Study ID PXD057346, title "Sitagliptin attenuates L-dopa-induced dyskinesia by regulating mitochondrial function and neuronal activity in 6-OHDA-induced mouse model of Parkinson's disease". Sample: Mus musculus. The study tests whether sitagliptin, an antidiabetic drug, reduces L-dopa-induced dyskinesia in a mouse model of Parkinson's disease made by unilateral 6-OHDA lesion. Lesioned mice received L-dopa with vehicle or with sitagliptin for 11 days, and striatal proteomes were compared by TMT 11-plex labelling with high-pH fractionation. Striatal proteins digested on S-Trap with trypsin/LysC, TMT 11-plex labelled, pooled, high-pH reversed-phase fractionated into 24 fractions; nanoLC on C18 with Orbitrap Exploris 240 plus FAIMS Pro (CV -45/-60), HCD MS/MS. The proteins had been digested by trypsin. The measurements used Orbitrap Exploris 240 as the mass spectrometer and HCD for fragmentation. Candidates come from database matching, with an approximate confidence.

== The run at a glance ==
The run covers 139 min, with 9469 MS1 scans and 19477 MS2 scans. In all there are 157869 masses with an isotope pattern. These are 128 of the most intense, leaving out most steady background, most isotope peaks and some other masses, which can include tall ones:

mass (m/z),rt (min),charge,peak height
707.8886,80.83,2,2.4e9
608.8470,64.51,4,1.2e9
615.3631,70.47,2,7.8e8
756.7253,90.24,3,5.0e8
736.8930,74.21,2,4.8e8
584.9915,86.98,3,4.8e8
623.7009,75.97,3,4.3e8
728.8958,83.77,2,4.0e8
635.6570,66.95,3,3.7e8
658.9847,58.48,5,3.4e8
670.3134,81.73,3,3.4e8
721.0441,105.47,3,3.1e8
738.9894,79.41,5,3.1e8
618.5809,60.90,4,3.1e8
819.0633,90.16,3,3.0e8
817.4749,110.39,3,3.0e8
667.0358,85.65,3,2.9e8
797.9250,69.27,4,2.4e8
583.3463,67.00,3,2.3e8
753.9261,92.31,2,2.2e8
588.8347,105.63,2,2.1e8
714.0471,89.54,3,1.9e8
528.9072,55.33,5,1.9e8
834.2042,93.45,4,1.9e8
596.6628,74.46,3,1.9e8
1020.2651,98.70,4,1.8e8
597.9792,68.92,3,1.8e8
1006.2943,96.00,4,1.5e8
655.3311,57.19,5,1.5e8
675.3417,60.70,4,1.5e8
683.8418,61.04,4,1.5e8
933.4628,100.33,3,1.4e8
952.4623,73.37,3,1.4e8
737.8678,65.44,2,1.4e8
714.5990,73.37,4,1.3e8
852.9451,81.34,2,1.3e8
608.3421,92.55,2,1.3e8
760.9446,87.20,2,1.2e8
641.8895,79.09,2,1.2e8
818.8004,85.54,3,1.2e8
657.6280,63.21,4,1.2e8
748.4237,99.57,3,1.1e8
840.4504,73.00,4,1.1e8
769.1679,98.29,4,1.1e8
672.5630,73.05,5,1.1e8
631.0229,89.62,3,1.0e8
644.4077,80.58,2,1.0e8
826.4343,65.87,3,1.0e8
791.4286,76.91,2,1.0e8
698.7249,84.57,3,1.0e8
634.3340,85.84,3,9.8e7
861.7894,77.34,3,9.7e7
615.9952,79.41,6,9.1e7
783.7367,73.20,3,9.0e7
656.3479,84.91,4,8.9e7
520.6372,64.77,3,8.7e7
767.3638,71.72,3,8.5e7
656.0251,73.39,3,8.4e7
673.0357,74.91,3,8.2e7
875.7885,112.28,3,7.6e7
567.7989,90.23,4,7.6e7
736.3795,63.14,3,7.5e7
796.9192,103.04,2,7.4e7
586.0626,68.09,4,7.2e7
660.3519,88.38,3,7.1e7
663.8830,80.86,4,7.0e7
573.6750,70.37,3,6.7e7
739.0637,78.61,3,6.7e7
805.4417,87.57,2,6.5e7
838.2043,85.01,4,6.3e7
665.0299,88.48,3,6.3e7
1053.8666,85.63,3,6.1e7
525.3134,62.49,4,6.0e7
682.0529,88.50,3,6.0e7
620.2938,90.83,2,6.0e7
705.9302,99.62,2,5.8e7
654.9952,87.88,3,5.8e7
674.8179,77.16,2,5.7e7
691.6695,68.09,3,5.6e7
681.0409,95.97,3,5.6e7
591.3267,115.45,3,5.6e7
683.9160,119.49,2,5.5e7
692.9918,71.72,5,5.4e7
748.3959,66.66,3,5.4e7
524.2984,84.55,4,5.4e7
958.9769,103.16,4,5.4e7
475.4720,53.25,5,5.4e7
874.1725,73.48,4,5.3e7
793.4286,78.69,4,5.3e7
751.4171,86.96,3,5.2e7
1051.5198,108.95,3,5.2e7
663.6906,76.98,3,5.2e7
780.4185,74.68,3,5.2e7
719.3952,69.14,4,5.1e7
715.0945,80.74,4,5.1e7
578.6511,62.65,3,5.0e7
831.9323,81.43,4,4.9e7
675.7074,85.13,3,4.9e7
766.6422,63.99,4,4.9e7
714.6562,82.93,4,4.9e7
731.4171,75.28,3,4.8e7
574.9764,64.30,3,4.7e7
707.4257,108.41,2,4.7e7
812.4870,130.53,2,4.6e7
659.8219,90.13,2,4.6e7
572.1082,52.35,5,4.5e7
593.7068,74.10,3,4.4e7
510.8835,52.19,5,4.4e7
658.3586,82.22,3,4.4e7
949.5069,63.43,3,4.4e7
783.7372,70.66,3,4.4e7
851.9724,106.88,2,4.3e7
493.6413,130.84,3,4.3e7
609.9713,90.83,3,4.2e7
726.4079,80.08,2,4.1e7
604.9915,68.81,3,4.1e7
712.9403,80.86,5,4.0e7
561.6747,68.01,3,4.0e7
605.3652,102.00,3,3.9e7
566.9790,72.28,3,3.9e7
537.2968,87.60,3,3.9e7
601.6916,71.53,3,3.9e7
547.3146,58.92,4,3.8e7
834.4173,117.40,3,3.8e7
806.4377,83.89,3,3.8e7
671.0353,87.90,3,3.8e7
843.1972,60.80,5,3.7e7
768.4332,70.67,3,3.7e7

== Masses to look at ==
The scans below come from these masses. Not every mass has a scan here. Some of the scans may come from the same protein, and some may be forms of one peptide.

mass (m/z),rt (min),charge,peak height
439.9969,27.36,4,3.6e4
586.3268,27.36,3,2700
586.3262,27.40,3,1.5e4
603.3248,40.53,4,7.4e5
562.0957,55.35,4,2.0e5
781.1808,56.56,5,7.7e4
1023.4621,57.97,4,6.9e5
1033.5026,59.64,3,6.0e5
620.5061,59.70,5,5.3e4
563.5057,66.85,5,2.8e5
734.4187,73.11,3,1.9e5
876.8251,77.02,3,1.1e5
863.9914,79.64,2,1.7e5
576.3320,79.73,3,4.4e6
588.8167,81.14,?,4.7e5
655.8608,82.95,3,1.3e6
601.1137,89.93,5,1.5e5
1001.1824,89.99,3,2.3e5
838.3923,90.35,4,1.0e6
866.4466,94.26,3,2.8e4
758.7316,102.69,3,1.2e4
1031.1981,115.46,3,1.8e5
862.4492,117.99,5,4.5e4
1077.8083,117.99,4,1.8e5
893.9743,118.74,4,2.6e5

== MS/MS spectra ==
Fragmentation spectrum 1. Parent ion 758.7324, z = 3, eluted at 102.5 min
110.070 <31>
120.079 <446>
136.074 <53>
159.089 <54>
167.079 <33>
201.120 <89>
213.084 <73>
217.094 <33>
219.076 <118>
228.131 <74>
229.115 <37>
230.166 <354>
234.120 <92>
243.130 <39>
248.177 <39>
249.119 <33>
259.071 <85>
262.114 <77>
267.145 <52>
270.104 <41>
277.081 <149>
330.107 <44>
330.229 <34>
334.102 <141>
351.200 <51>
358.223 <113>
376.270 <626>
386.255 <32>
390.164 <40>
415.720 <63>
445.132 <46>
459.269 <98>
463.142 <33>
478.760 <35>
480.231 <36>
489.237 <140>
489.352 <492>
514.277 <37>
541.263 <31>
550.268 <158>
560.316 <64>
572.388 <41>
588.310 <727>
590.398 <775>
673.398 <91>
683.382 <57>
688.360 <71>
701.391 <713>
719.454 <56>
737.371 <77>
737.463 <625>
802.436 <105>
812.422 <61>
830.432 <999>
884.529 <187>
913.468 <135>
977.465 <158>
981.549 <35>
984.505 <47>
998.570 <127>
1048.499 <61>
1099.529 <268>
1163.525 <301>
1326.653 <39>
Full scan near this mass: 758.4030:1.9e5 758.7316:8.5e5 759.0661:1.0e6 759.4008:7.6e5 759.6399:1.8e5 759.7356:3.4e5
Leading candidate: [TMT6plex]-QTELEM[Oxidation]ADLNFFTLK[TMT6plex], probability 99%
Source protein: Adenylate cyclase type 1 (Adcy1, O88444)
What each peak is:
110.070 <31> ?
120.079 <446> immonium F
136.074 <53> ?
159.089 <54> ?
167.079 <33> ?
201.120 <89> internal DL-CO
213.084 <73> ?
217.094 <33> ?
219.076 <118> internal M[Oxidation]A
228.131 <74> internal LN
229.115 <37> internal DL
230.166 <354> whole tag
234.120 <92> internal NF-CO
243.130 <39> internal EL
248.177 <39> ?
249.119 <33> internal FT
259.071 <85> internal EM[Oxidation]-H2O
262.114 <77> internal NF
267.145 <52> ?
270.104 <41> ?
277.081 <149> internal EM[Oxidation]
330.107 <44> ?
330.229 <34> a1+
334.102 <141> internal M[Oxidation]AD
351.200 <51> ?
358.223 <113> b1+
376.270 <626> y1+
386.255 <32> ?
390.164 <40> internal LEM[Oxidation]
415.720 <63> ?
445.132 <46> ?
459.269 <98> b2+
463.142 <33> internal EM[Oxidation]AD
478.760 <35> ?
480.231 <36> ?
489.237 <140> ?
489.352 <492> y2+
514.277 <37> ?
541.263 <31> ?
550.268 <158> ?
560.316 <64> a3+
572.388 <41> y3-H2O+
588.310 <727> b3+
590.398 <775> y3+
673.398 <91> a4+
683.382 <57> b4-H2O+
688.360 <71> ?
701.391 <713> b4+
719.454 <56> y4-H2O+
737.371 <77> ?
737.463 <625> y4+
802.436 <105> a5+
812.422 <61> b5-H2O+
830.432 <999> b5+
884.529 <187> y5+
913.468 <135> b6-CH4SO+
977.465 <158> b6+
981.549 <35> y6-NH3+
984.505 <47> b7-CH4SO+
998.570 <127> y6+
1048.499 <61> b7+
1099.529 <268> b8-CH4SO+
1163.525 <301> b8+
1326.653 <39> b10-CH4SO+

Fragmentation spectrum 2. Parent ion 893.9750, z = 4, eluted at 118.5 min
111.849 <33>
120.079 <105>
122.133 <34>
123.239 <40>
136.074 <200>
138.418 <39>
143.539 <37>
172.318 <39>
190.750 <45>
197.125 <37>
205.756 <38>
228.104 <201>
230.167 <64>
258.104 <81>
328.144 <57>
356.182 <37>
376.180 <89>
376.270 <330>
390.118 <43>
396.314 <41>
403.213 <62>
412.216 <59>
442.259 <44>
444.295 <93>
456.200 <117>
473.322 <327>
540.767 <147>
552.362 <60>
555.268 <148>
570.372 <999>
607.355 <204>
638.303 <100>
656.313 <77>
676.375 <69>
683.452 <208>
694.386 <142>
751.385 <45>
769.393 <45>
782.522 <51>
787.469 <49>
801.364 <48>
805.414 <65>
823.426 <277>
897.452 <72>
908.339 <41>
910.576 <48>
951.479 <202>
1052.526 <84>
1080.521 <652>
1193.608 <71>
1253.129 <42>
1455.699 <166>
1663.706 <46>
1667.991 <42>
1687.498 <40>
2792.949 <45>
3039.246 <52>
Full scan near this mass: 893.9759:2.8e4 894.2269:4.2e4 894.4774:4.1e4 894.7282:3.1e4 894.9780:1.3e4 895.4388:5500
Leading candidate: [TMT6plex]-TIYSEQEIFDIYYPTEQVTIQVLPPK[TMT6plex], probability 99%
Source protein: CD166 antigen (Alcam, Q61490)
What each peak is:
111.849 <33> ?
120.079 <105> immonium F
122.133 <34> ?
123.239 <40> ?
136.074 <200> immonium Y
138.418 <39> ?
143.539 <37> ?
172.318 <39> ?
190.750 <45> ?
197.125 <37> ?
205.756 <38> ?
228.104 <201> ?
230.167 <64> whole tag
258.104 <81> internal EQ
328.144 <57> internal PTE
356.182 <37> ?
376.180 <89> internal IFD
376.270 <330> y1+
390.118 <43> ?
396.314 <41> ?
403.213 <62> ?
412.216 <59> ?
442.259 <44> internal QVTI
444.295 <93> b2+
456.200 <117> internal PTEQ
473.322 <327> y2+
540.767 <147> ?
552.362 <60> y3-H2O+
555.268 <148> internal PTEQV
570.372 <999> y3+
607.355 <204> b3+
638.303 <100> ?
656.313 <77> internal PTEQVT
676.375 <69> b4-H2O+
683.452 <208> y4+
694.386 <142> b4+
751.385 <45> ?
769.393 <45> ?
782.522 <51> y5+
787.469 <49> ?
801.364 <48> ?
805.414 <65> b5-H2O+
823.426 <277> b5+
897.452 <72> ?
908.339 <41> ?
910.576 <48> y6+
951.479 <202> b6+
1052.526 <84> a7+
1080.521 <652> b7+
1193.608 <71> b8+
1253.129 <42> ?
1455.699 <166> b10+
1663.706 <46> ?
1667.991 <42> ?
1687.498 <40> ?
2792.949 <45> ?
3039.246 <52> ?

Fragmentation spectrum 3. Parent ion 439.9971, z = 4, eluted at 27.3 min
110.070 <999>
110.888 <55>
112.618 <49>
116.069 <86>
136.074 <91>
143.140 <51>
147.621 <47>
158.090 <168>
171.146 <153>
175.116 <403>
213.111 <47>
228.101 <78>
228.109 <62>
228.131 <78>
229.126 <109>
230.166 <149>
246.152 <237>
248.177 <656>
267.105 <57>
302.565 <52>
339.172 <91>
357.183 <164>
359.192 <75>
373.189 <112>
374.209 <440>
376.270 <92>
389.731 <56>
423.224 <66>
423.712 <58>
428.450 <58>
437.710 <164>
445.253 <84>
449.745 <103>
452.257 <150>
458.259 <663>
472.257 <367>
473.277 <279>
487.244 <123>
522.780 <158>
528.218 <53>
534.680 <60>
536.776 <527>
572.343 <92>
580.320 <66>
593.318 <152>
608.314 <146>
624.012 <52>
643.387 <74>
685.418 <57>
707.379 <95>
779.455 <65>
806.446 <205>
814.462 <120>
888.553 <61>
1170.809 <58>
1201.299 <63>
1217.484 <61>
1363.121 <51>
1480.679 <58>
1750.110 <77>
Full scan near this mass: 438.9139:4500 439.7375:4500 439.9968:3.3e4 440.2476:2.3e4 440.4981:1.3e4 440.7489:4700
Leading candidate: [TMT6plex]-VVSQYHELVVQAR, probability 99%
Source protein: MICOS complex subunit Mic60 (Immt, Q8CAQ8)
What each peak is:
110.070 <999> immonium H
110.888 <55> ?
112.618 <49> ?
116.069 <86> ?
136.074 <91> immonium Y
143.140 <51> ?
147.621 <47> ?
158.090 <168> y1-NH3+
171.146 <153> ?
175.116 <403> y1+
213.111 <47> ?
228.101 <78> ?
228.109 <62> ?
228.131 <78> internal VQ
229.126 <109> y2-NH3+
230.166 <149> whole tag
246.152 <237> y2+
248.177 <656> ?
267.105 <57> internal HE
302.565 <52> ?
339.172 <91> ?
357.183 <164> y3-NH3+
359.192 <75> ?
373.189 <112> ?
374.209 <440> y3+
376.270 <92> ?
389.731 <56> ?
423.224 <66> ?
423.712 <58> ?
428.450 <58> ?
437.710 <164> ?
445.253 <84> ?
449.745 <103> ?
452.257 <150> ?
458.259 <663> ?
472.257 <367> b6++
473.277 <279> y4+
487.244 <123> ?
522.780 <158> ?
528.218 <53> ?
534.680 <60> ?
536.776 <527> b7++
572.343 <92> y5+
580.320 <66> ?
593.318 <152> b8++
608.314 <146> ?
624.012 <52> ?
643.387 <74> b4+
685.418 <57> y6+
707.379 <95> ?
779.455 <65> ?
806.446 <205> b5+
814.462 <120> y7+
888.553 <61> ?
1170.809 <58> ?
1201.299 <63> ?
1217.484 <61> ?
1363.121 <51> ?
1480.679 <58> ?
1750.110 <77> ?

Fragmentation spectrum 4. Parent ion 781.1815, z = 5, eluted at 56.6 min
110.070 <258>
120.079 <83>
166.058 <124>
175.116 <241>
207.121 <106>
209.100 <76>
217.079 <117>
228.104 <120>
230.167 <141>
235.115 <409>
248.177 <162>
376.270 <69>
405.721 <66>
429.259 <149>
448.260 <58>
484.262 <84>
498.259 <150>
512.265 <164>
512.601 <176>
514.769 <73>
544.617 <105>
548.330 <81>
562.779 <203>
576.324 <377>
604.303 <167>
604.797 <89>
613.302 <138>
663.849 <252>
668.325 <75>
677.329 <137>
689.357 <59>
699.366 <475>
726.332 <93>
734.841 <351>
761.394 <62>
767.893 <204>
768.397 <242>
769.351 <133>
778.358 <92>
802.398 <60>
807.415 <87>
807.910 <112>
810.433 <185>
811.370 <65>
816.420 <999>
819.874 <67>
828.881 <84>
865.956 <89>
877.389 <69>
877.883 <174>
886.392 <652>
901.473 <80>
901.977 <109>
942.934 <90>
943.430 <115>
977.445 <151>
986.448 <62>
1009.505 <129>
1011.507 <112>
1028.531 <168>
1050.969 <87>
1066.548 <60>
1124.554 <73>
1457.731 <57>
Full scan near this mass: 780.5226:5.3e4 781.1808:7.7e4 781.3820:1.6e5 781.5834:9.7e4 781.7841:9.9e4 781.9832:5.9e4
Leading candidate: [TMT6plex]-AQFPHGQETQDSTDLSEAVPHAGLQPELSAEARR, probability 99%
Source protein: Protein tyrosine phosphatase domain-containing protein 1 (Ptpdc1, Q6NZK8)
What each peak is:
110.070 <258> immonium H
120.079 <83> immonium F
166.058 <124> ?
175.116 <241> y1+
207.121 <106> internal PH-CO
209.100 <76> internal HA
217.079 <117> internal TD
228.104 <120> ?
230.167 <141> whole tag
235.115 <409> internal PH
248.177 <162> ?
376.270 <69> ?
405.721 <66> b5++
429.259 <149> b2+
448.260 <58> ?
484.262 <84> ?
498.259 <150> b7++
512.265 <164> y14+++
512.601 <176> y14+++ isotope
514.769 <73> y9++
544.617 <105> y15+++
548.330 <81> a3+
562.779 <203> b8++
576.324 <377> b3+
604.303 <167> ?
604.797 <89> ?
613.302 <138> b9++
663.849 <252> y12++
668.325 <75> b10-H2O++
677.329 <137> b10++
689.357 <59> y6+
699.366 <475> y13++
726.332 <93> b11-NH3++
734.841 <351> b11++
761.394 <62> ?
767.893 <204> y14++
768.397 <242> y14++ isotope
769.351 <133> b12-H2O++
778.358 <92> b12++
802.398 <60> ?
807.415 <87> y15-H2O++
807.910 <112> y15-NH3++
810.433 <185> b5+
811.370 <65> ?
816.420 <999> y15++
819.874 <67> b13-H2O++
828.881 <84> b13++
865.956 <89> y16++
877.389 <69> b14-H2O++
877.883 <174> b14-NH3++
886.392 <652> b14++
901.473 <80> y17++
901.977 <109> y17++ isotope
942.934 <90> b15++
943.430 <115> b15++ isotope
977.445 <151> b16-H2O++
986.448 <62> b16++
1009.505 <129> y19++
1011.507 <112> y9-NH3+
1028.531 <168> y9+
1050.969 <87> b17++
1066.548 <60> ?
1124.554 <73> b8+
1457.731 <57> ?

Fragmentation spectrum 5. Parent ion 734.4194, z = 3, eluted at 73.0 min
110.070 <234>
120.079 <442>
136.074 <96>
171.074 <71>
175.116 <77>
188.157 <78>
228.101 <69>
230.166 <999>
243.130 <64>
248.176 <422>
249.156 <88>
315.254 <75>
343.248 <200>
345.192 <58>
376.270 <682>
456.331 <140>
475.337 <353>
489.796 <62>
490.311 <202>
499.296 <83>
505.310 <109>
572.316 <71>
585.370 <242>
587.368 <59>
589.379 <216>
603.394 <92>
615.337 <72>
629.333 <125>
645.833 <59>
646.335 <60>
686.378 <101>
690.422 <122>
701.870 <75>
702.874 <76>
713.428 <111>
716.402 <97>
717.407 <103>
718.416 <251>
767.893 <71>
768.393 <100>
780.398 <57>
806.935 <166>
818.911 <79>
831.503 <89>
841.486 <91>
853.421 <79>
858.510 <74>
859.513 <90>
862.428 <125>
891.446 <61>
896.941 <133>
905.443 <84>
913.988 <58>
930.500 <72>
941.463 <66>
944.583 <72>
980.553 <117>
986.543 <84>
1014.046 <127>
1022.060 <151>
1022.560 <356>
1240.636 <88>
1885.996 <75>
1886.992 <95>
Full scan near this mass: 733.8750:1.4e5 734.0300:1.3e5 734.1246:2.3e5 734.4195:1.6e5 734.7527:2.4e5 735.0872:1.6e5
Leading candidate: [TMT6plex]-LLEQQRMELLEVNK[TMT6plex], probability 99%
Source protein: TNFAIP3-interacting protein 1 (Tnip1, Q9WUU8)
What each peak is:
110.070 <234> ?
120.079 <442> ?
136.074 <96> ?
171.074 <71> ?
175.116 <77> ?
188.157 <78> ?
228.101 <69> ?
230.166 <999> whole tag
243.130 <64> ?
248.176 <422> ?
249.156 <88> ?
315.254 <75> a1+
343.248 <200> b1+
345.192 <58> ?
376.270 <682> y1+
456.331 <140> b2+
475.337 <353> ?
489.796 <62> ?
490.311 <202> y2+
499.296 <83> b6++
505.310 <109> ?
572.316 <71> ?
585.370 <242> b3+
587.368 <59> ?
589.379 <216> y3+
603.394 <92> ?
615.337 <72> ?
629.333 <125> b8++
645.833 <59> ?
646.335 <60> ?
686.378 <101> ?
690.422 <122> ?
701.870 <75> ?
702.874 <76> ?
713.428 <111> b4+
716.402 <97> ?
717.407 <103> ?
718.416 <251> y4+
767.893 <71> ?
768.393 <100> ?
780.398 <57> ?
806.935 <166> b11++
818.911 <79> ?
831.503 <89> y5+
841.486 <91> b5+
853.421 <79> ?
858.510 <74> ?
859.513 <90> ?
862.428 <125> ?
891.446 <61> ?
896.941 <133> ?
905.443 <84> ?
913.988 <58> ?
930.500 <72> ?
941.463 <66> ?
944.583 <72> y6+
980.553 <117> b6-NH3+
986.543 <84> ?
1014.046 <127> ?
1022.060 <151> ?
1022.560 <356> ?
1240.636 <88> b8-NH3+
1885.996 <75> ?
1886.992 <95> ?

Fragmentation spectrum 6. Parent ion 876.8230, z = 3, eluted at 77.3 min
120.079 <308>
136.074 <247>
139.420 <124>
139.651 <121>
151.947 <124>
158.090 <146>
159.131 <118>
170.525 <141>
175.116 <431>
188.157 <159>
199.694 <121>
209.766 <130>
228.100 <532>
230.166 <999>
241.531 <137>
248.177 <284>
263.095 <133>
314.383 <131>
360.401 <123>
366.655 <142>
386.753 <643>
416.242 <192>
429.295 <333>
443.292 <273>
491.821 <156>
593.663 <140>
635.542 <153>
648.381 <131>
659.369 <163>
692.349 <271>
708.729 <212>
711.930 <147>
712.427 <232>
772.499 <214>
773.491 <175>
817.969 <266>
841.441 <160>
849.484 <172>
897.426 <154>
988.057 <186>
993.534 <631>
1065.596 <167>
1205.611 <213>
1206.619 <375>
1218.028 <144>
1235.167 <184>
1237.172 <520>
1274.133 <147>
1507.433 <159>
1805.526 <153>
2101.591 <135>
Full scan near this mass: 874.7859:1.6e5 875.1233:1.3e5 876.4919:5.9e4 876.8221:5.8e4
Leading candidate: [TMT6plex]-WK[TMT6plex]YEK[TMT6plex]PDGSPVFIAFR isolated at M+1, probability 90%
Source protein: CD166 antigen (Alcam, Q61490)
What each peak is:
120.079 <308> immonium F
136.074 <247> immonium Y
139.420 <124> ?
139.651 <121> ?
151.947 <124> ?
158.090 <146> y1-NH3+
159.131 <118> ?
170.525 <141> ?
175.116 <431> y1+
188.157 <159> ?
199.694 <121> ?
209.766 <130> ?
228.100 <532> ?
230.166 <999> whole tag
241.531 <137> ?
248.177 <284> ?
263.095 <133> ?
314.383 <131> ?
360.401 <123> ?
366.655 <142> ?
386.753 <643> ?
416.242 <192> b1+
429.295 <333> ?
443.292 <273> ?
491.821 <156> ?
593.663 <140> ?
635.542 <153> ?
648.381 <131> ?
659.369 <163> ?
692.349 <271> ?
708.729 <212> ?
711.930 <147> b5++
712.427 <232> b5++ isotope
772.499 <214> ?
773.491 <175> b2+
817.969 <266> b7++
841.441 <160> ?
849.484 <172> y7+
897.426 <154> ?
988.057 <186> b11++
993.534 <631> y9+
1065.596 <167> b4+
1205.611 <213> y11+
1206.619 <375> y11+ isotope
1218.028 <144> ?
1235.167 <184> ?
1237.172 <520> ?
1274.133 <147> ?
1507.433 <159> ?
1805.526 <153> ?
2101.591 <135> ?

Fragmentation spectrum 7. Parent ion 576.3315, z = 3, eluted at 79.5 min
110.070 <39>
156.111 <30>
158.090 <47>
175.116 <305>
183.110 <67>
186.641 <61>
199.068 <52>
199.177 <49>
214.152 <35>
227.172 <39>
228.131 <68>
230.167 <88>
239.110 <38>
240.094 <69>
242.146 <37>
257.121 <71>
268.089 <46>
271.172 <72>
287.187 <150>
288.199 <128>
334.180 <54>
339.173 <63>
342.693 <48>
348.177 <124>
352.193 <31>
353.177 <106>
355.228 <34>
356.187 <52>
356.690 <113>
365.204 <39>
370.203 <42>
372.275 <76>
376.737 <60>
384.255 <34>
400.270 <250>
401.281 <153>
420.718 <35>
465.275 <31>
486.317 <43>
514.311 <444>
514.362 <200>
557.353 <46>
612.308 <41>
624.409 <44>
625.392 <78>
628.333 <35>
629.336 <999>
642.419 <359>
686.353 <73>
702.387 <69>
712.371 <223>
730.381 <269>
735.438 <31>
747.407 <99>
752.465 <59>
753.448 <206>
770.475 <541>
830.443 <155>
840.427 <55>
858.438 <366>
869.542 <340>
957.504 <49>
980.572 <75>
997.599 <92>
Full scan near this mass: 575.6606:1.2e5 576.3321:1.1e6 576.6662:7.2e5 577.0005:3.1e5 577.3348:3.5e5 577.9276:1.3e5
Leading candidate: [TMT6plex]-GLNDTQVQQLLLR, probability 99%
Source protein: Brefeldin A-inhibited guanine nucleotide-exchange protein 3 (Arfgef3, Q3UGY8)
What each peak is:
110.070 <39> ?
156.111 <30> ?
158.090 <47> y1-NH3+
175.116 <305> y1+
183.110 <67> ?
186.641 <61> ?
199.068 <52> ?
199.177 <49> internal LL-CO
214.152 <35> internal QL-CO
227.172 <39> internal LL
228.131 <68> internal LN
230.167 <88> whole tag
239.110 <38> ?
240.094 <69> ?
242.146 <37> internal QL
257.121 <71> internal QQ
268.089 <46> ?
271.172 <72> y2-NH3+
287.187 <150> b1+
288.199 <128> y2+
334.180 <54> ?
339.173 <63> ?
342.693 <48> ?
348.177 <124> ?
352.193 <31> ?
353.177 <106> ?
355.228 <34> internal QLL
356.187 <52> internal QVQ
356.690 <113> ?
365.204 <39> ?
370.203 <42> internal QQL
372.275 <76> a2+
376.737 <60> ?
384.255 <34> y3-NH3+
400.270 <250> b2+
401.281 <153> y3+
420.718 <35> ?
465.275 <31> ?
486.317 <43> a3+
514.311 <444> b3+
514.362 <200> y4+
557.353 <46> ?
612.308 <41> b4-NH3+
624.409 <44> ?
625.392 <78> y5-NH3+
628.333 <35> ?
629.336 <999> b4+
642.419 <359> y5+
686.353 <73> ?
702.387 <69> a5+
712.371 <223> b5-H2O+
730.381 <269> b5+
735.438 <31> ?
747.407 <99> ?
752.465 <59> ?
753.448 <206> y6-NH3+
770.475 <541> y6+
830.443 <155> a6+
840.427 <55> b6-H2O+
858.438 <366> b6+
869.542 <340> y7+
957.504 <49> b7+
980.572 <75> y8-NH3+
997.599 <92> y8+

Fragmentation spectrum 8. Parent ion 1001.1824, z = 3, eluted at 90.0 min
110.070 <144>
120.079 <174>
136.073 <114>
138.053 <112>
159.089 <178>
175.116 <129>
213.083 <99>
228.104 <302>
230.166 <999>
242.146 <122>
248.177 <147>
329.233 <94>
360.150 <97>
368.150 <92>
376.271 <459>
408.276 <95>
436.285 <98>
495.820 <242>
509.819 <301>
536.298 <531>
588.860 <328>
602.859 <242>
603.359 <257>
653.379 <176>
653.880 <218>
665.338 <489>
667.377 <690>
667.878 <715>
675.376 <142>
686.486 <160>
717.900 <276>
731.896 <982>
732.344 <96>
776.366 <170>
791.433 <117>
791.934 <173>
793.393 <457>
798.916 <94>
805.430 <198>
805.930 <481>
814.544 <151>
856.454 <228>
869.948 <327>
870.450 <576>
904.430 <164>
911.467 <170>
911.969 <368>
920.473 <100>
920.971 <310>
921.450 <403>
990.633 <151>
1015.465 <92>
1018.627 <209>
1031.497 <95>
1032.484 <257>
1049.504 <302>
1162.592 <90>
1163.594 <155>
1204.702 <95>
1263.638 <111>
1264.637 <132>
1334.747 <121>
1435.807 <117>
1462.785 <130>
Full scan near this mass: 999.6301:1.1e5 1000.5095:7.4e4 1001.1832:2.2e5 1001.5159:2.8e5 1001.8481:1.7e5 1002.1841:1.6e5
Leading candidate: [TMT6plex]-VK[TMT6plex]QGFWEEFETLQQQEC[Carbamidomethyl]K[TMT6plex], probability 99%
Source protein: Tyrosine-protein phosphatase non-receptor type 11 (Ptpn11, P35235)
What each peak is:
110.070 <144> ?
120.079 <174> immonium F
136.073 <114> ?
138.053 <112> ?
159.089 <178> immonium W
175.116 <129> ?
213.083 <99> ?
228.104 <302> ?
230.166 <999> whole tag
242.146 <122> internal LQ
248.177 <147> ?
329.233 <94> b1+
360.150 <97> ?
368.150 <92> ?
376.271 <459> y1+
408.276 <95> ?
436.285 <98> b4++
495.820 <242> ?
509.819 <301> b5++
536.298 <531> y2+
588.860 <328> ?
602.859 <242> b6++
603.359 <257> b6++ isotope
653.379 <176> ?
653.880 <218> ?
665.338 <489> y3+
667.377 <690> b7++
667.878 <715> b7++ isotope
675.376 <142> ?
686.486 <160> b2+
717.900 <276> ?
731.896 <982> b8++
732.344 <96> ?
776.366 <170> y4-NH3+
791.433 <117> ?
791.934 <173> ?
793.393 <457> y4+
798.916 <94> ?
805.430 <198> b9++
805.930 <481> ?
814.544 <151> b3+
856.454 <228> ?
869.948 <327> b10++
870.450 <576> b10++ isotope
904.430 <164> y5-NH3+
911.467 <170> b11-H2O++
911.969 <368> b11-H2O++ isotope
920.473 <100> b11++
920.971 <310> ?
921.450 <403> y5+
990.633 <151> a5+
1015.465 <92> ?
1018.627 <209> b5+
1031.497 <95> y6-H2O+
1032.484 <257> y6-NH3+
1049.504 <302> y6+
1162.592 <90> y7+
1163.594 <155> ?
1204.702 <95> b6+
1263.638 <111> y8+
1264.637 <132> y8+ isotope
1334.747 <121> ?
1435.807 <117> ?
1462.785 <130> b8+

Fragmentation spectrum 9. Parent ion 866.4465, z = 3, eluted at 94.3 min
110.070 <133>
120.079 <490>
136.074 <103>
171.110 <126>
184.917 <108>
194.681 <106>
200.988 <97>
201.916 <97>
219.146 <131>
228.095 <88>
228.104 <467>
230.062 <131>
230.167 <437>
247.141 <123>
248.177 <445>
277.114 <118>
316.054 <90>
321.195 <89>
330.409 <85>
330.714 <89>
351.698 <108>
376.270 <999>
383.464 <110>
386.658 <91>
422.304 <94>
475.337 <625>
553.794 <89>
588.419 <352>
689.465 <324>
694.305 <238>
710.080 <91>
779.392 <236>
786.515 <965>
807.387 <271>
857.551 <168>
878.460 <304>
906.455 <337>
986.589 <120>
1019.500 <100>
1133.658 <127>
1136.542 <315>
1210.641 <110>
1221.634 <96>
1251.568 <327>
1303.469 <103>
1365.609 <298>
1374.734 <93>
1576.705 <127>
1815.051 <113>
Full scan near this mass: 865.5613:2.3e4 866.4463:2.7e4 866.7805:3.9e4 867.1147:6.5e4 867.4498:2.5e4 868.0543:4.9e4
Leading candidate: RFVC[Carbamidomethyl]MLVTEDNVFEAPTLVK[TMT6plex], probability 99%
Source protein: CD166 antigen (Alcam, Q61490)
What each peak is:
110.070 <133> ?
120.079 <490> immonium F
136.074 <103> ?
171.110 <126> ?
184.917 <108> ?
194.681 <106> ?
200.988 <97> ?
201.916 <97> ?
219.146 <131> internal FV-CO
228.095 <88> ?
228.104 <467> ?
230.062 <131> ?
230.167 <437> whole tag
247.141 <123> internal FV
248.177 <445> ?
277.114 <118> internal FE
316.054 <90> ?
321.195 <89> ?
330.409 <85> ?
330.714 <89> ?
351.698 <108> ?
376.270 <999> y1+
383.464 <110> ?
386.658 <91> ?
422.304 <94> ?
475.337 <625> y2+
553.794 <89> ?
588.419 <352> y3+
689.465 <324> y4+
694.305 <238> b5+
710.080 <91> ?
779.392 <236> a6+
786.515 <965> y5+
807.387 <271> b6+
857.551 <168> y6+
878.460 <304> a7+
906.455 <337> b7+
986.589 <120> y7+
1019.500 <100> ?
1133.658 <127> y8+
1136.542 <315> b9+
1210.641 <110> ?
1221.634 <96> ?
1251.568 <327> b10+
1303.469 <103> ?
1365.609 <298> b11+
1374.734 <93> ?
1576.705 <127> ?
1815.051 <113> ?

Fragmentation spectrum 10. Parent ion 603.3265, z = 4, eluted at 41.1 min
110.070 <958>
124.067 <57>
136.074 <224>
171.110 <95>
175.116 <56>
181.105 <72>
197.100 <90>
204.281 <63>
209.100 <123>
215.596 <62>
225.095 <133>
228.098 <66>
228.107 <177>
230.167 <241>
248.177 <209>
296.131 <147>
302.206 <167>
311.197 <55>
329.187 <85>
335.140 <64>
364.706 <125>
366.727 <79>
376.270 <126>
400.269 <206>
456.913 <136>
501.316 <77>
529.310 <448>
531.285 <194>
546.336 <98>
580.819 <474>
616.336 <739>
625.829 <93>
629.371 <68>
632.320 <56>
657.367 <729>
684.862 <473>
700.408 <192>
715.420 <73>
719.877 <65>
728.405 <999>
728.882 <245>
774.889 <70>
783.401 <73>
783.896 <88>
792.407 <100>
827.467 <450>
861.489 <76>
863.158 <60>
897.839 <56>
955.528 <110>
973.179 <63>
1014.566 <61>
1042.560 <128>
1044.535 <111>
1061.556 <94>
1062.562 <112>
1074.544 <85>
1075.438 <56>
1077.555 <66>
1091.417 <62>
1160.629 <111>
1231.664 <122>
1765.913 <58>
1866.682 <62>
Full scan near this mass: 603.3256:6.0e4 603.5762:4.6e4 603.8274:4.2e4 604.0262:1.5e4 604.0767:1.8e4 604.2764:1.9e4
Leading candidate: [TMT6plex]-GIEQAVQSHAVAEEEARK[TMT6plex], probability 99%
Source protein: MICOS complex subunit Mic60 (Immt, Q8CAQ8)
What each peak is:
110.070 <958> immonium H
124.067 <57> ?
136.074 <224> ?
171.110 <95> internal AV
175.116 <56> ?
181.105 <72> internal HA-CO
197.100 <90> internal SH-CO
204.281 <63> ?
209.100 <123> internal HA
215.596 <62> ?
225.095 <133> internal SH
228.098 <66> ?
228.107 <177> ?
230.167 <241> whole tag
248.177 <209> ?
296.131 <147> internal SHA
302.206 <167> y3++
311.197 <55> ?
329.187 <85> ?
335.140 <64> ?
364.706 <125> ?
366.727 <79> y4++
376.270 <126> y1+
400.269 <206> b2+
456.913 <136> y10+++
501.316 <77> a3+
529.310 <448> b3+
531.285 <194> y7++
546.336 <98> ?
580.819 <474> y8++
616.336 <739> y9++
625.829 <93> b10++
629.371 <68> a4+
632.320 <56> ?
657.367 <729> b4+
684.862 <473> y10++
700.408 <192> a5+
715.420 <73> y4-NH3+
719.877 <65> ?
728.405 <999> b5+
728.882 <245> ?
774.889 <70> ?
783.401 <73> y12-H2O++
783.896 <88> y12-NH3++
792.407 <100> y12++
827.467 <450> b6+
861.489 <76> y5+
863.158 <60> ?
897.839 <56> ?
955.528 <110> b7+
973.179 <63> ?
1014.566 <61> a8+
1042.560 <128> b8+
1044.535 <111> y7-NH3+
1061.556 <94> y7+
1062.562 <112> y7+ isotope
1074.544 <85> ?
1075.438 <56> ?
1077.555 <66> ?
1091.417 <62> ?
1160.629 <111> y8+
1231.664 <122> y9+
1765.913 <58> ?
1866.682 <62> ?

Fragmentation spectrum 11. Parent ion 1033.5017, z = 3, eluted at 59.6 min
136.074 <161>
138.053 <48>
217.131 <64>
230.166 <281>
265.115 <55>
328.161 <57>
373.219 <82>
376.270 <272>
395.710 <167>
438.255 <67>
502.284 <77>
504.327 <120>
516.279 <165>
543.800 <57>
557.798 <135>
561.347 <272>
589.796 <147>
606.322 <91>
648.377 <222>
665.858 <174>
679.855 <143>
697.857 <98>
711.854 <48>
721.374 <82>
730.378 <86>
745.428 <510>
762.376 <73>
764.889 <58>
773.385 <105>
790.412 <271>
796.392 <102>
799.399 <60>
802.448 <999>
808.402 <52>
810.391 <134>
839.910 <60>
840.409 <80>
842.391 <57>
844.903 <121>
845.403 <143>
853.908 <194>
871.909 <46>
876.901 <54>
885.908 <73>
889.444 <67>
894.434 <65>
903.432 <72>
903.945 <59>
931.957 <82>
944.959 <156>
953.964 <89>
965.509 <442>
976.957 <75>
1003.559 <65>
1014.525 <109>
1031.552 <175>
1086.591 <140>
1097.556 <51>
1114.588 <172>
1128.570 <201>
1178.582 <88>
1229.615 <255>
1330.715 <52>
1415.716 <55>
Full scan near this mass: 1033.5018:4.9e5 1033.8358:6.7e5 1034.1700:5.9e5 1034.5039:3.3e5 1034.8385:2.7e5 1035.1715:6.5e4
Leading candidate: [TMT6plex]-TTRSDIQM[Oxidation]PFTC[Carbamidomethyl]SVTYYGPSGQK[TMT6plex], probability 99%
Source protein: CD166 antigen (Alcam, Q61490)
What each peak is:
136.074 <161> immonium Y
138.053 <48> ?
217.131 <64> ?
230.166 <281> whole tag
265.115 <55> internal TY
328.161 <57> ?
373.219 <82> y5++
376.270 <272> y1+
395.710 <167> b5++
438.255 <67> ?
502.284 <77> ?
504.327 <120> y2+
516.279 <165> b7++
543.800 <57> ?
557.798 <135> ?
561.347 <272> y3+
589.796 <147> b8++
606.322 <91> ?
648.377 <222> y4+
665.858 <174> ?
679.855 <143> ?
697.857 <98> ?
711.854 <48> b10++
721.374 <82> ?
730.378 <86> ?
745.428 <510> y5+
762.376 <73> b11++
764.889 <58> ?
773.385 <105> b5-NH3+
790.412 <271> b5+
796.392 <102> ?
799.399 <60> ?
802.448 <999> y6+
808.402 <52> ?
810.391 <134> ?
839.910 <60> ?
840.409 <80> ?
842.391 <57> b12++
844.903 <121> ?
845.403 <143> ?
853.908 <194> ?
871.909 <46> ?
876.901 <54> b13-H2O++
885.908 <73> b13++
889.444 <67> ?
894.434 <65> ?
903.432 <72> y14-H2O++
903.945 <59> ?
931.957 <82> ?
944.959 <156> ?
953.964 <89> ?
965.509 <442> y7+
976.957 <75> b15-H2O++
1003.559 <65> a7+
1014.525 <109> b7-NH3+
1031.552 <175> b7+
1086.591 <140> ?
1097.556 <51> ?
1114.588 <172> b8-CH4SO+
1128.570 <201> y8+
1178.582 <88> b8+
1229.615 <255> y9+
1330.715 <52> ?
1415.716 <55> y11+

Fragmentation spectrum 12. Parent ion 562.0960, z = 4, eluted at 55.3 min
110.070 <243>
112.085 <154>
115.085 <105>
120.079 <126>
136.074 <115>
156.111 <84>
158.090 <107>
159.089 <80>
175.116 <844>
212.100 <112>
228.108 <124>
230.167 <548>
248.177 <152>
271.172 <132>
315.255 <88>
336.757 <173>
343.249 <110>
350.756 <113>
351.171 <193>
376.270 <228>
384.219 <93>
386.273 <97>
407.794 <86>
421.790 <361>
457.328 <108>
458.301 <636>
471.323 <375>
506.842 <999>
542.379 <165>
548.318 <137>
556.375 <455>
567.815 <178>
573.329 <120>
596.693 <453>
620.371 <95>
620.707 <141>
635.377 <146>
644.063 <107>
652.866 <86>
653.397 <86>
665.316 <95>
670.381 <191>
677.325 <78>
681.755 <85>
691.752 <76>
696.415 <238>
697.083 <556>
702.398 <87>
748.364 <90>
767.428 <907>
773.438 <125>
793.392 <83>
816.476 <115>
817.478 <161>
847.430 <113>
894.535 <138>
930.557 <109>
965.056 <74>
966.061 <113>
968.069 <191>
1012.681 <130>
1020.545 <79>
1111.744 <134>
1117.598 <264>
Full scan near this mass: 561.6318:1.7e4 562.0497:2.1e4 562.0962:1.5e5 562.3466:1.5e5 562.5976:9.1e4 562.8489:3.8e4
Leading candidate: [TMT6plex]-LK[TMT6plex]AAVAVPNRPPDAVLR, probability 99%
Source protein: Peroxisomal multifunctional enzyme type 2 (Hsd17b4, P51660)
What each peak is:
110.070 <243> ?
112.085 <154> immonium R-NH3
115.085 <105> ?
120.079 <126> ?
136.074 <115> ?
156.111 <84> ?
158.090 <107> y1-NH3+
159.089 <80> ?
175.116 <844> y1+
212.100 <112> internal PN
228.108 <124> ?
230.167 <548> whole tag
248.177 <152> ?
271.172 <132> y2-NH3+
315.255 <88> a1+
336.757 <173> ?
343.249 <110> b1+
350.756 <113> b2++
351.171 <193> ?
376.270 <228> ?
384.219 <93> y7++
386.273 <97> b3++
407.794 <86> ?
421.790 <361> b4++
457.328 <108> ?
458.301 <636> y4+
471.323 <375> b5++
506.842 <999> b6++
542.379 <165> ?
548.318 <137> ?
556.375 <455> b7++
567.815 <178> y10++
573.329 <120> y5+
596.693 <453> b13+++
620.371 <95> b14+++
620.707 <141> b14+++ isotope
635.377 <146> ?
644.063 <107> ?
652.866 <86> y12++
653.397 <86> b15+++
665.316 <95> ?
670.381 <191> y6+
677.325 <78> internal PNRPPD
681.755 <85> ?
691.752 <76> ?
696.415 <238> ?
697.083 <556> ?
702.398 <87> y13++
748.364 <90> ?
767.428 <907> y7+
773.438 <125> y15++
793.392 <83> ?
816.476 <115> ?
817.478 <161> ?
847.430 <113> ?
894.535 <138> b13++
930.557 <109> ?
965.056 <74> ?
966.061 <113> ?
968.069 <191> ?
1012.681 <130> b6+
1020.545 <79> y9-NH3+
1111.744 <134> b7+
1117.598 <264> y10-NH3+

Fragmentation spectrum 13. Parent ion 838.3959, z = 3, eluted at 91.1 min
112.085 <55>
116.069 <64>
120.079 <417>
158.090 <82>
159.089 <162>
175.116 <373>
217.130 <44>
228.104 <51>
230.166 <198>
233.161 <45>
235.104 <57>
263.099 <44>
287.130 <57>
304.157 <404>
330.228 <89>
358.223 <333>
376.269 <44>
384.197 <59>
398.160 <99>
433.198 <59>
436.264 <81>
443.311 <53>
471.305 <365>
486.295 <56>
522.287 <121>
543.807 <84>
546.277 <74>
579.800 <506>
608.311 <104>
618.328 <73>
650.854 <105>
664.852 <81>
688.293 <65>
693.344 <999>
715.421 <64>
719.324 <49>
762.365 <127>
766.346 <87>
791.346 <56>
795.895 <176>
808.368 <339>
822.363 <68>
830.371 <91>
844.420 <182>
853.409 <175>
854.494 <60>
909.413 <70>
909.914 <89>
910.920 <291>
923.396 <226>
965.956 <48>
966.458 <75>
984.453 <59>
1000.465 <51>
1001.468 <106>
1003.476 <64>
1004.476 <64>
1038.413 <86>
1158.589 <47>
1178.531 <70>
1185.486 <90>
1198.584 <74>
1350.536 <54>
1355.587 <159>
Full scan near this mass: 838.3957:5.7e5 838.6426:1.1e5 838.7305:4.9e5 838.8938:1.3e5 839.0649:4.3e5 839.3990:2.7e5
Leading candidate: [TMT6plex]-QLPFRGDDGIFDDN[Deamidated]FIEER, probability 99%
Source protein: Sorting nexin 3 (Snx3, D3Z6Z0)
What each peak is:
112.085 <55> immonium R-NH3
116.069 <64> ?
120.079 <417> immonium F
158.090 <82> y1-NH3+
159.089 <162> ?
175.116 <373> y1+
217.130 <44> ?
228.104 <51> ?
230.166 <198> whole tag
233.161 <45> ?
235.104 <57> internal FD-CO
263.099 <44> internal FD
287.130 <57> y2-NH3+
304.157 <404> y2+
330.228 <89> a1+
358.223 <333> b1+
376.269 <44> ?
384.197 <59> ?
398.160 <99> ?
433.198 <59> y3+
436.264 <81> b5++
443.311 <53> a2+
471.305 <365> b2+
486.295 <56> ?
522.287 <121> b7++
543.807 <84> ?
546.277 <74> y4+
579.800 <506> b8++
608.311 <104> b9++
618.328 <73> ?
650.854 <105> ?
664.852 <81> b10++
688.293 <65> internal PFRGDD
693.344 <999> y5+
715.421 <64> b4+
719.324 <49> y18+++
762.365 <127> ?
766.346 <87> ?
791.346 <56> y6-NH3+
795.895 <176> b12++
808.368 <339> y6+
822.363 <68> ?
830.371 <91> ?
844.420 <182> ?
853.409 <175> b13++
854.494 <60> b5-NH3+
909.413 <70> ?
909.914 <89> ?
910.920 <291> b14++
923.396 <226> y7+
965.956 <48> ?
966.458 <75> ?
984.453 <59> b15++
1000.465 <51> ?
1001.468 <106> ?
1003.476 <64> ?
1004.476 <64> ?
1038.413 <86> y8+
1158.589 <47> b8+
1178.531 <70> ?
1185.486 <90> y9+
1198.584 <74> b9-NH3+
1350.536 <54> ?
1355.587 <159> y11+

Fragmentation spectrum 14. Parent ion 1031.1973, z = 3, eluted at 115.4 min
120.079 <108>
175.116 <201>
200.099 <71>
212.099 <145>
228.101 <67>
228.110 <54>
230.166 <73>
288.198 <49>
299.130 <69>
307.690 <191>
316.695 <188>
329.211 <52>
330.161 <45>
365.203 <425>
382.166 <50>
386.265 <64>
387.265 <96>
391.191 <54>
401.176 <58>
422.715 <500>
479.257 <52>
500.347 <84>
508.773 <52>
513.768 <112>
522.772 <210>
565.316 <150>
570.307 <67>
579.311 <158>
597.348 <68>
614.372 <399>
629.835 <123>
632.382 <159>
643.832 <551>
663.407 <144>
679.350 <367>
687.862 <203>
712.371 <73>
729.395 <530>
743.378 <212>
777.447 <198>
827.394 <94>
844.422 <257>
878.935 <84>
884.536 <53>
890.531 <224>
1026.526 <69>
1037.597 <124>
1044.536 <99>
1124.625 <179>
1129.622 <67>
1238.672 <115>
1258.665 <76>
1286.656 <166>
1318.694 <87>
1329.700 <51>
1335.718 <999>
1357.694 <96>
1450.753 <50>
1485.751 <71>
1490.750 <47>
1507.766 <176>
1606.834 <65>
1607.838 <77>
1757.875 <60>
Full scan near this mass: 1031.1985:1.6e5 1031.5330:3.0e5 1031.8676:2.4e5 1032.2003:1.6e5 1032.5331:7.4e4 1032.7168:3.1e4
Leading candidate: [TMT6plex]-RLDN[Deamidated]DISLEAQVGDPNSFLNYLVLR, probability 99%
Source protein: [Pyruvate dehydrogenase [acetyl-transferring]]-phosphatase 1, mitochondrial (Pdp1, Q3UV70)
What each peak is:
120.079 <108> immonium F
175.116 <201> y1+
200.099 <71> internal AQ
212.099 <145> internal PN
228.101 <67> ?
228.110 <54> ?
230.166 <73> whole tag
288.198 <49> y2+
299.130 <69> internal PNS
307.690 <191> b3++
316.695 <188> ?
329.211 <52> ?
330.161 <45> internal SLE
365.203 <425> b4++
382.166 <50> ?
386.265 <64> b1+
387.265 <96> y3+
391.191 <54> internal LNY
401.176 <58> ?
422.715 <500> b5++
479.257 <52> b6++
500.347 <84> y4+
508.773 <52> ?
513.768 <112> b7-H2O++
522.772 <210> b7++
565.316 <150> ?
570.307 <67> b8-H2O++
579.311 <158> b8++
597.348 <68> b3-NH3+
614.372 <399> b3+
629.835 <123> ?
632.382 <159> ?
643.832 <551> b9++
663.407 <144> y5+
679.350 <367> b10++
687.862 <203> ?
712.371 <73> b4-NH3+
729.395 <530> b4+
743.378 <212> b11++
777.447 <198> y6+
827.394 <94> b5-NH3+
844.422 <257> b5+
878.935 <84> b14++
884.536 <53> ?
890.531 <224> y7+
1026.526 <69> b7-H2O+
1037.597 <124> y8+
1044.536 <99> b7+
1124.625 <179> y9+
1129.622 <67> ?
1238.672 <115> y10+
1258.665 <76> a9+
1286.656 <166> b9+
1318.694 <87> y11-NH3+
1329.700 <51> a10+
1335.718 <999> y11+
1357.694 <96> b10+
1450.753 <50> y12+
1485.751 <71> b11+
1490.750 <47> y13-NH3+
1507.766 <176> y13+
1606.834 <65> y14+
1607.838 <77> y14+ isotope
1757.875 <60> ?

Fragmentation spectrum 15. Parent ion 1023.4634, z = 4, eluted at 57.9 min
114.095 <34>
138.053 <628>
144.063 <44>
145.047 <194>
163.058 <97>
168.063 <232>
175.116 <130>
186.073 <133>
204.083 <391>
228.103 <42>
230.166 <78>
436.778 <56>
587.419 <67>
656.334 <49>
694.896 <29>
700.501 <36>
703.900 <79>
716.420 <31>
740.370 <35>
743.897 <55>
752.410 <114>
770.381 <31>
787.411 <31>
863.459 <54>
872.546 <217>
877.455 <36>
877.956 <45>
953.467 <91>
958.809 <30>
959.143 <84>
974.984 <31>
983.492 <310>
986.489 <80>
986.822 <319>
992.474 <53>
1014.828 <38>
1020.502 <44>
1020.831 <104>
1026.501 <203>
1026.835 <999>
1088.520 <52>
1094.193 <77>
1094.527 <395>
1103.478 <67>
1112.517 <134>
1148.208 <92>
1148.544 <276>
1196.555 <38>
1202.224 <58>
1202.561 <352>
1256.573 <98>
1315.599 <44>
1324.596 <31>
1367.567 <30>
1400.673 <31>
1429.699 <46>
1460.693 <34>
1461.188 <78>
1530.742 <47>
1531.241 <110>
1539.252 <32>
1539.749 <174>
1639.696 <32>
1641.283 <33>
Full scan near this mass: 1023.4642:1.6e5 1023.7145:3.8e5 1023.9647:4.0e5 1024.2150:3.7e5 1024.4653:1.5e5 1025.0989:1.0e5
Leading candidate: [TMT6plex]-K[TMT6plex]LGDC[Carbamidomethyl]ISRDSYPDGNITWYR carrying about 1216 Da of N-glycan of unsettled composition, probability 90%
Source protein: CD166 antigen (Alcam, Q61490)
What each peak is:
114.095 <34> ?
138.053 <628> HexNAc fragment oxonium
144.063 <44> HexNAc fragment oxonium
145.047 <194> ?
163.058 <97> ?
168.063 <232> HexNAc-2H2O oxonium
175.116 <130> y1+
186.073 <133> HexNAc-H2O oxonium
204.083 <391> HexNAc oxonium
228.103 <42> ?
230.166 <78> whole tag
436.778 <56> b4++
587.419 <67> b1+
656.334 <49> ?
694.896 <29> b8++
700.501 <36> b2+
703.900 <79> ?
716.420 <31> ?
740.370 <35> ?
743.897 <55> b9-NH3++
752.410 <114> b9++
770.381 <31> ?
787.411 <31> b10-NH3++
863.459 <54> ?
872.546 <217> b4+
877.455 <36> b11++
877.956 <45> b11++ isotope
953.467 <91> ?
958.809 <30> Y0+++
959.143 <84> Y0+++ isotope
974.984 <31> b13-NH3++
983.492 <310> b13++
986.489 <80> ?
986.822 <319> ?
992.474 <53> ?
1014.828 <38> ?
1020.502 <44> ?
1020.831 <104> ?
1026.501 <203> Y1+++
1026.835 <999> ?
1088.520 <52> ?
1094.193 <77> Y2+++
1094.527 <395> ?
1103.478 <67> ?
1112.517 <134> ?
1148.208 <92> Y3+++
1148.544 <276> Y3+++ isotope
1196.555 <38> ?
1202.224 <58> Y4+++
1202.561 <352> ?
1256.573 <98> ?
1315.599 <44> ?
1324.596 <31> ?
1367.567 <30> ?
1400.673 <31> ?
1429.699 <46> ?
1460.693 <34> ?
1461.188 <78> ?
1530.742 <47> ?
1531.241 <110> ?
1539.252 <32> Y1++
1539.749 <174> ?
1639.696 <32> ?
1641.283 <33> ?

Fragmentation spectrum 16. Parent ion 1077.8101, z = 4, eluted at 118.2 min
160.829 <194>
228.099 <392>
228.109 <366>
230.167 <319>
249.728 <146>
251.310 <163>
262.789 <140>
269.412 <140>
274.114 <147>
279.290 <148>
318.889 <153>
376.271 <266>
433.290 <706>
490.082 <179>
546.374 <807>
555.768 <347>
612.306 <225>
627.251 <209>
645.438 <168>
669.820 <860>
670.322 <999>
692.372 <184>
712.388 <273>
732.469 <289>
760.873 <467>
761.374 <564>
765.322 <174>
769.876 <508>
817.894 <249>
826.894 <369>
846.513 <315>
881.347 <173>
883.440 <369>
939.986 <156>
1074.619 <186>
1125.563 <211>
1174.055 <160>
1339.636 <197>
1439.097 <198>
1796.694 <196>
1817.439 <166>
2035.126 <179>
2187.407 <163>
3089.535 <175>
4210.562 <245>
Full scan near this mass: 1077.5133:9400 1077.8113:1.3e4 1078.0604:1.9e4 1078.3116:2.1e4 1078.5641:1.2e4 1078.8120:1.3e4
Leading candidate: [TMT6plex]-MIHTPDADLDVTNILQADEPTTLATNTLDLNSVLGK[TMT6plex], probability 90%
Source protein: Aminoacyl tRNA synthase complex-interacting multifunctional protein 2 (Aimp2, Q8R010)
What each peak is:
160.829 <194> ?
228.099 <392> ?
228.109 <366> ?
230.167 <319> whole tag
249.728 <146> ?
251.310 <163> ?
262.789 <140> ?
269.412 <140> ?
274.114 <147> ?
279.290 <148> ?
318.889 <153> ?
376.271 <266> y1+
433.290 <706> y2+
490.082 <179> ?
546.374 <807> y3+
555.768 <347> b8++
612.306 <225> b9++
627.251 <209> internal PDADLD
645.438 <168> y4+
669.820 <860> b10++
670.322 <999> b10++ isotope
692.372 <184> ?
712.388 <273> b4+
732.469 <289> y5+
760.873 <467> b12-H2O++
761.374 <564> b12-H2O++ isotope
765.322 <174> ?
769.876 <508> b12++
817.894 <249> b13-H2O++
826.894 <369> b13++
846.513 <315> y6+
881.347 <173> ?
883.440 <369> b14++
939.986 <156> b15++
1074.619 <186> y8+
1125.563 <211> ?
1174.055 <160> ?
1339.636 <197> ?
1439.097 <198> ?
1796.694 <196> ?
1817.439 <166> ?
2035.126 <179> ?
2187.407 <163> ?
3089.535 <175> ?
4210.562 <245> ?

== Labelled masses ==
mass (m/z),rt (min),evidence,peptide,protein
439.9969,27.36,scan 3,[TMT6plex]-VVSQYHELVVQAR,Immt
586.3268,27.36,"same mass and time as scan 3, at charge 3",[TMT6plex]-VVSQYHELVVQAR,Immt
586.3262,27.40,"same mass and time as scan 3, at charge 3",[TMT6plex]-VVSQYHELVVQAR,Immt
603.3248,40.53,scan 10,[TMT6plex]-GIEQAVQSHAVAEEEARK[TMT6plex],Immt
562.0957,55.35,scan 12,[TMT6plex]-LK[TMT6plex]AAVAVPNRPPDAVLR,Hsd17b4
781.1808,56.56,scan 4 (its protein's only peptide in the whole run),[TMT6plex]-AQFPHGQETQDSTDLSEAVPHAGLQPELSAEARR,Ptpdc1 (rests on one peptide)
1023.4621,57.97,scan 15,[TMT6plex]-K[TMT6plex]LGDC[Carbamidomethyl]ISRDSYPDGNITWYR carrying about 1216 Da of N-glycan of unsettled composition,Alcam
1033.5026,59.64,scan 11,[TMT6plex]-TTRSDIQM[Oxidation]PFTC[Carbamidomethyl]SVTYYGPSGQK[TMT6plex],Alcam
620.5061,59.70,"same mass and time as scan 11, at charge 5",[TMT6plex]-TTRSDIQM[Oxidation]PFTC[Carbamidomethyl]SVTYYGPSGQK[TMT6plex],Alcam
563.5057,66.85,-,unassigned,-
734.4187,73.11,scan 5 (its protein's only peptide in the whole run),[TMT6plex]-LLEQQRMELLEVNK[TMT6plex],Tnip1 (rests on one peptide)
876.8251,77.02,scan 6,[TMT6plex]-WK[TMT6plex]YEK[TMT6plex]PDGSPVFIAFR isolated at M+1,Alcam
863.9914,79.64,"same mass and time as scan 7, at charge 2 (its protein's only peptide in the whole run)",[TMT6plex]-GLNDTQVQQLLLR,Arfgef3 (rests on one peptide)
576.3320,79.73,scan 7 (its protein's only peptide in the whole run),[TMT6plex]-GLNDTQVQQLLLR,Arfgef3 (rests on one peptide)
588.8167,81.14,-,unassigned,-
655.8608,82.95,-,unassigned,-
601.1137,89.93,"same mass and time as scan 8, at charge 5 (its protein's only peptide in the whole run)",[TMT6plex]-VK[TMT6plex]QGFWEEFETLQQQEC[Carbamidomethyl]K[TMT6plex],Ptpn11 (rests on one peptide)
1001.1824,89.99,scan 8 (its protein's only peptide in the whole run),[TMT6plex]-VK[TMT6plex]QGFWEEFETLQQQEC[Carbamidomethyl]K[TMT6plex],Ptpn11 (rests on one peptide)
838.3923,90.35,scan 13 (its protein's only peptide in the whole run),[TMT6plex]-QLPFRGDDGIFDDN[Deamidated]FIEER,Snx3 (rests on one peptide)
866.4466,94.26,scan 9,RFVC[Carbamidomethyl]MLVTEDNVFEAPTLVK[TMT6plex],Alcam
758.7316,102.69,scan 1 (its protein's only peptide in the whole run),[TMT6plex]-QTELEM[Oxidation]ADLNFFTLK[TMT6plex],Adcy1 (rests on one peptide)
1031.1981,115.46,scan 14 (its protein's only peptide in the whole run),[TMT6plex]-RLDN[Deamidated]DISLEAQVGDPNSFLNYLVLR,Pdp1 (rests on one peptide)
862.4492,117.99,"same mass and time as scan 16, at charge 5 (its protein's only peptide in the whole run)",[TMT6plex]-MIHTPDADLDVTNILQADEPTTLATNTLDLNSVLGK[TMT6plex],Aimp2 (rests on one peptide)
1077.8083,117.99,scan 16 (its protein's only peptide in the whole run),[TMT6plex]-MIHTPDADLDVTNILQADEPTTLATNTLDLNSVLGK[TMT6plex],Aimp2 (rests on one peptide)
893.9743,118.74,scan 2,[TMT6plex]-TIYSEQEIFDIYYPTEQVTIQVLPPK[TMT6plex],Alcam

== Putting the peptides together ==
- Scans 2, 6, 9, 11 and 15: 5 peptides of CD166 antigen (Alcam, Q61490). These scans cover residues 56-71, 110-129, 153-172 and 209-257 of its 583 residues.
- Scans 3 and 10: 2 peptides of MICOS complex subunit Mic60 (Immt, Q8CAQ8). These scans cover residues 353-365 and 547-564 of its 757 residues.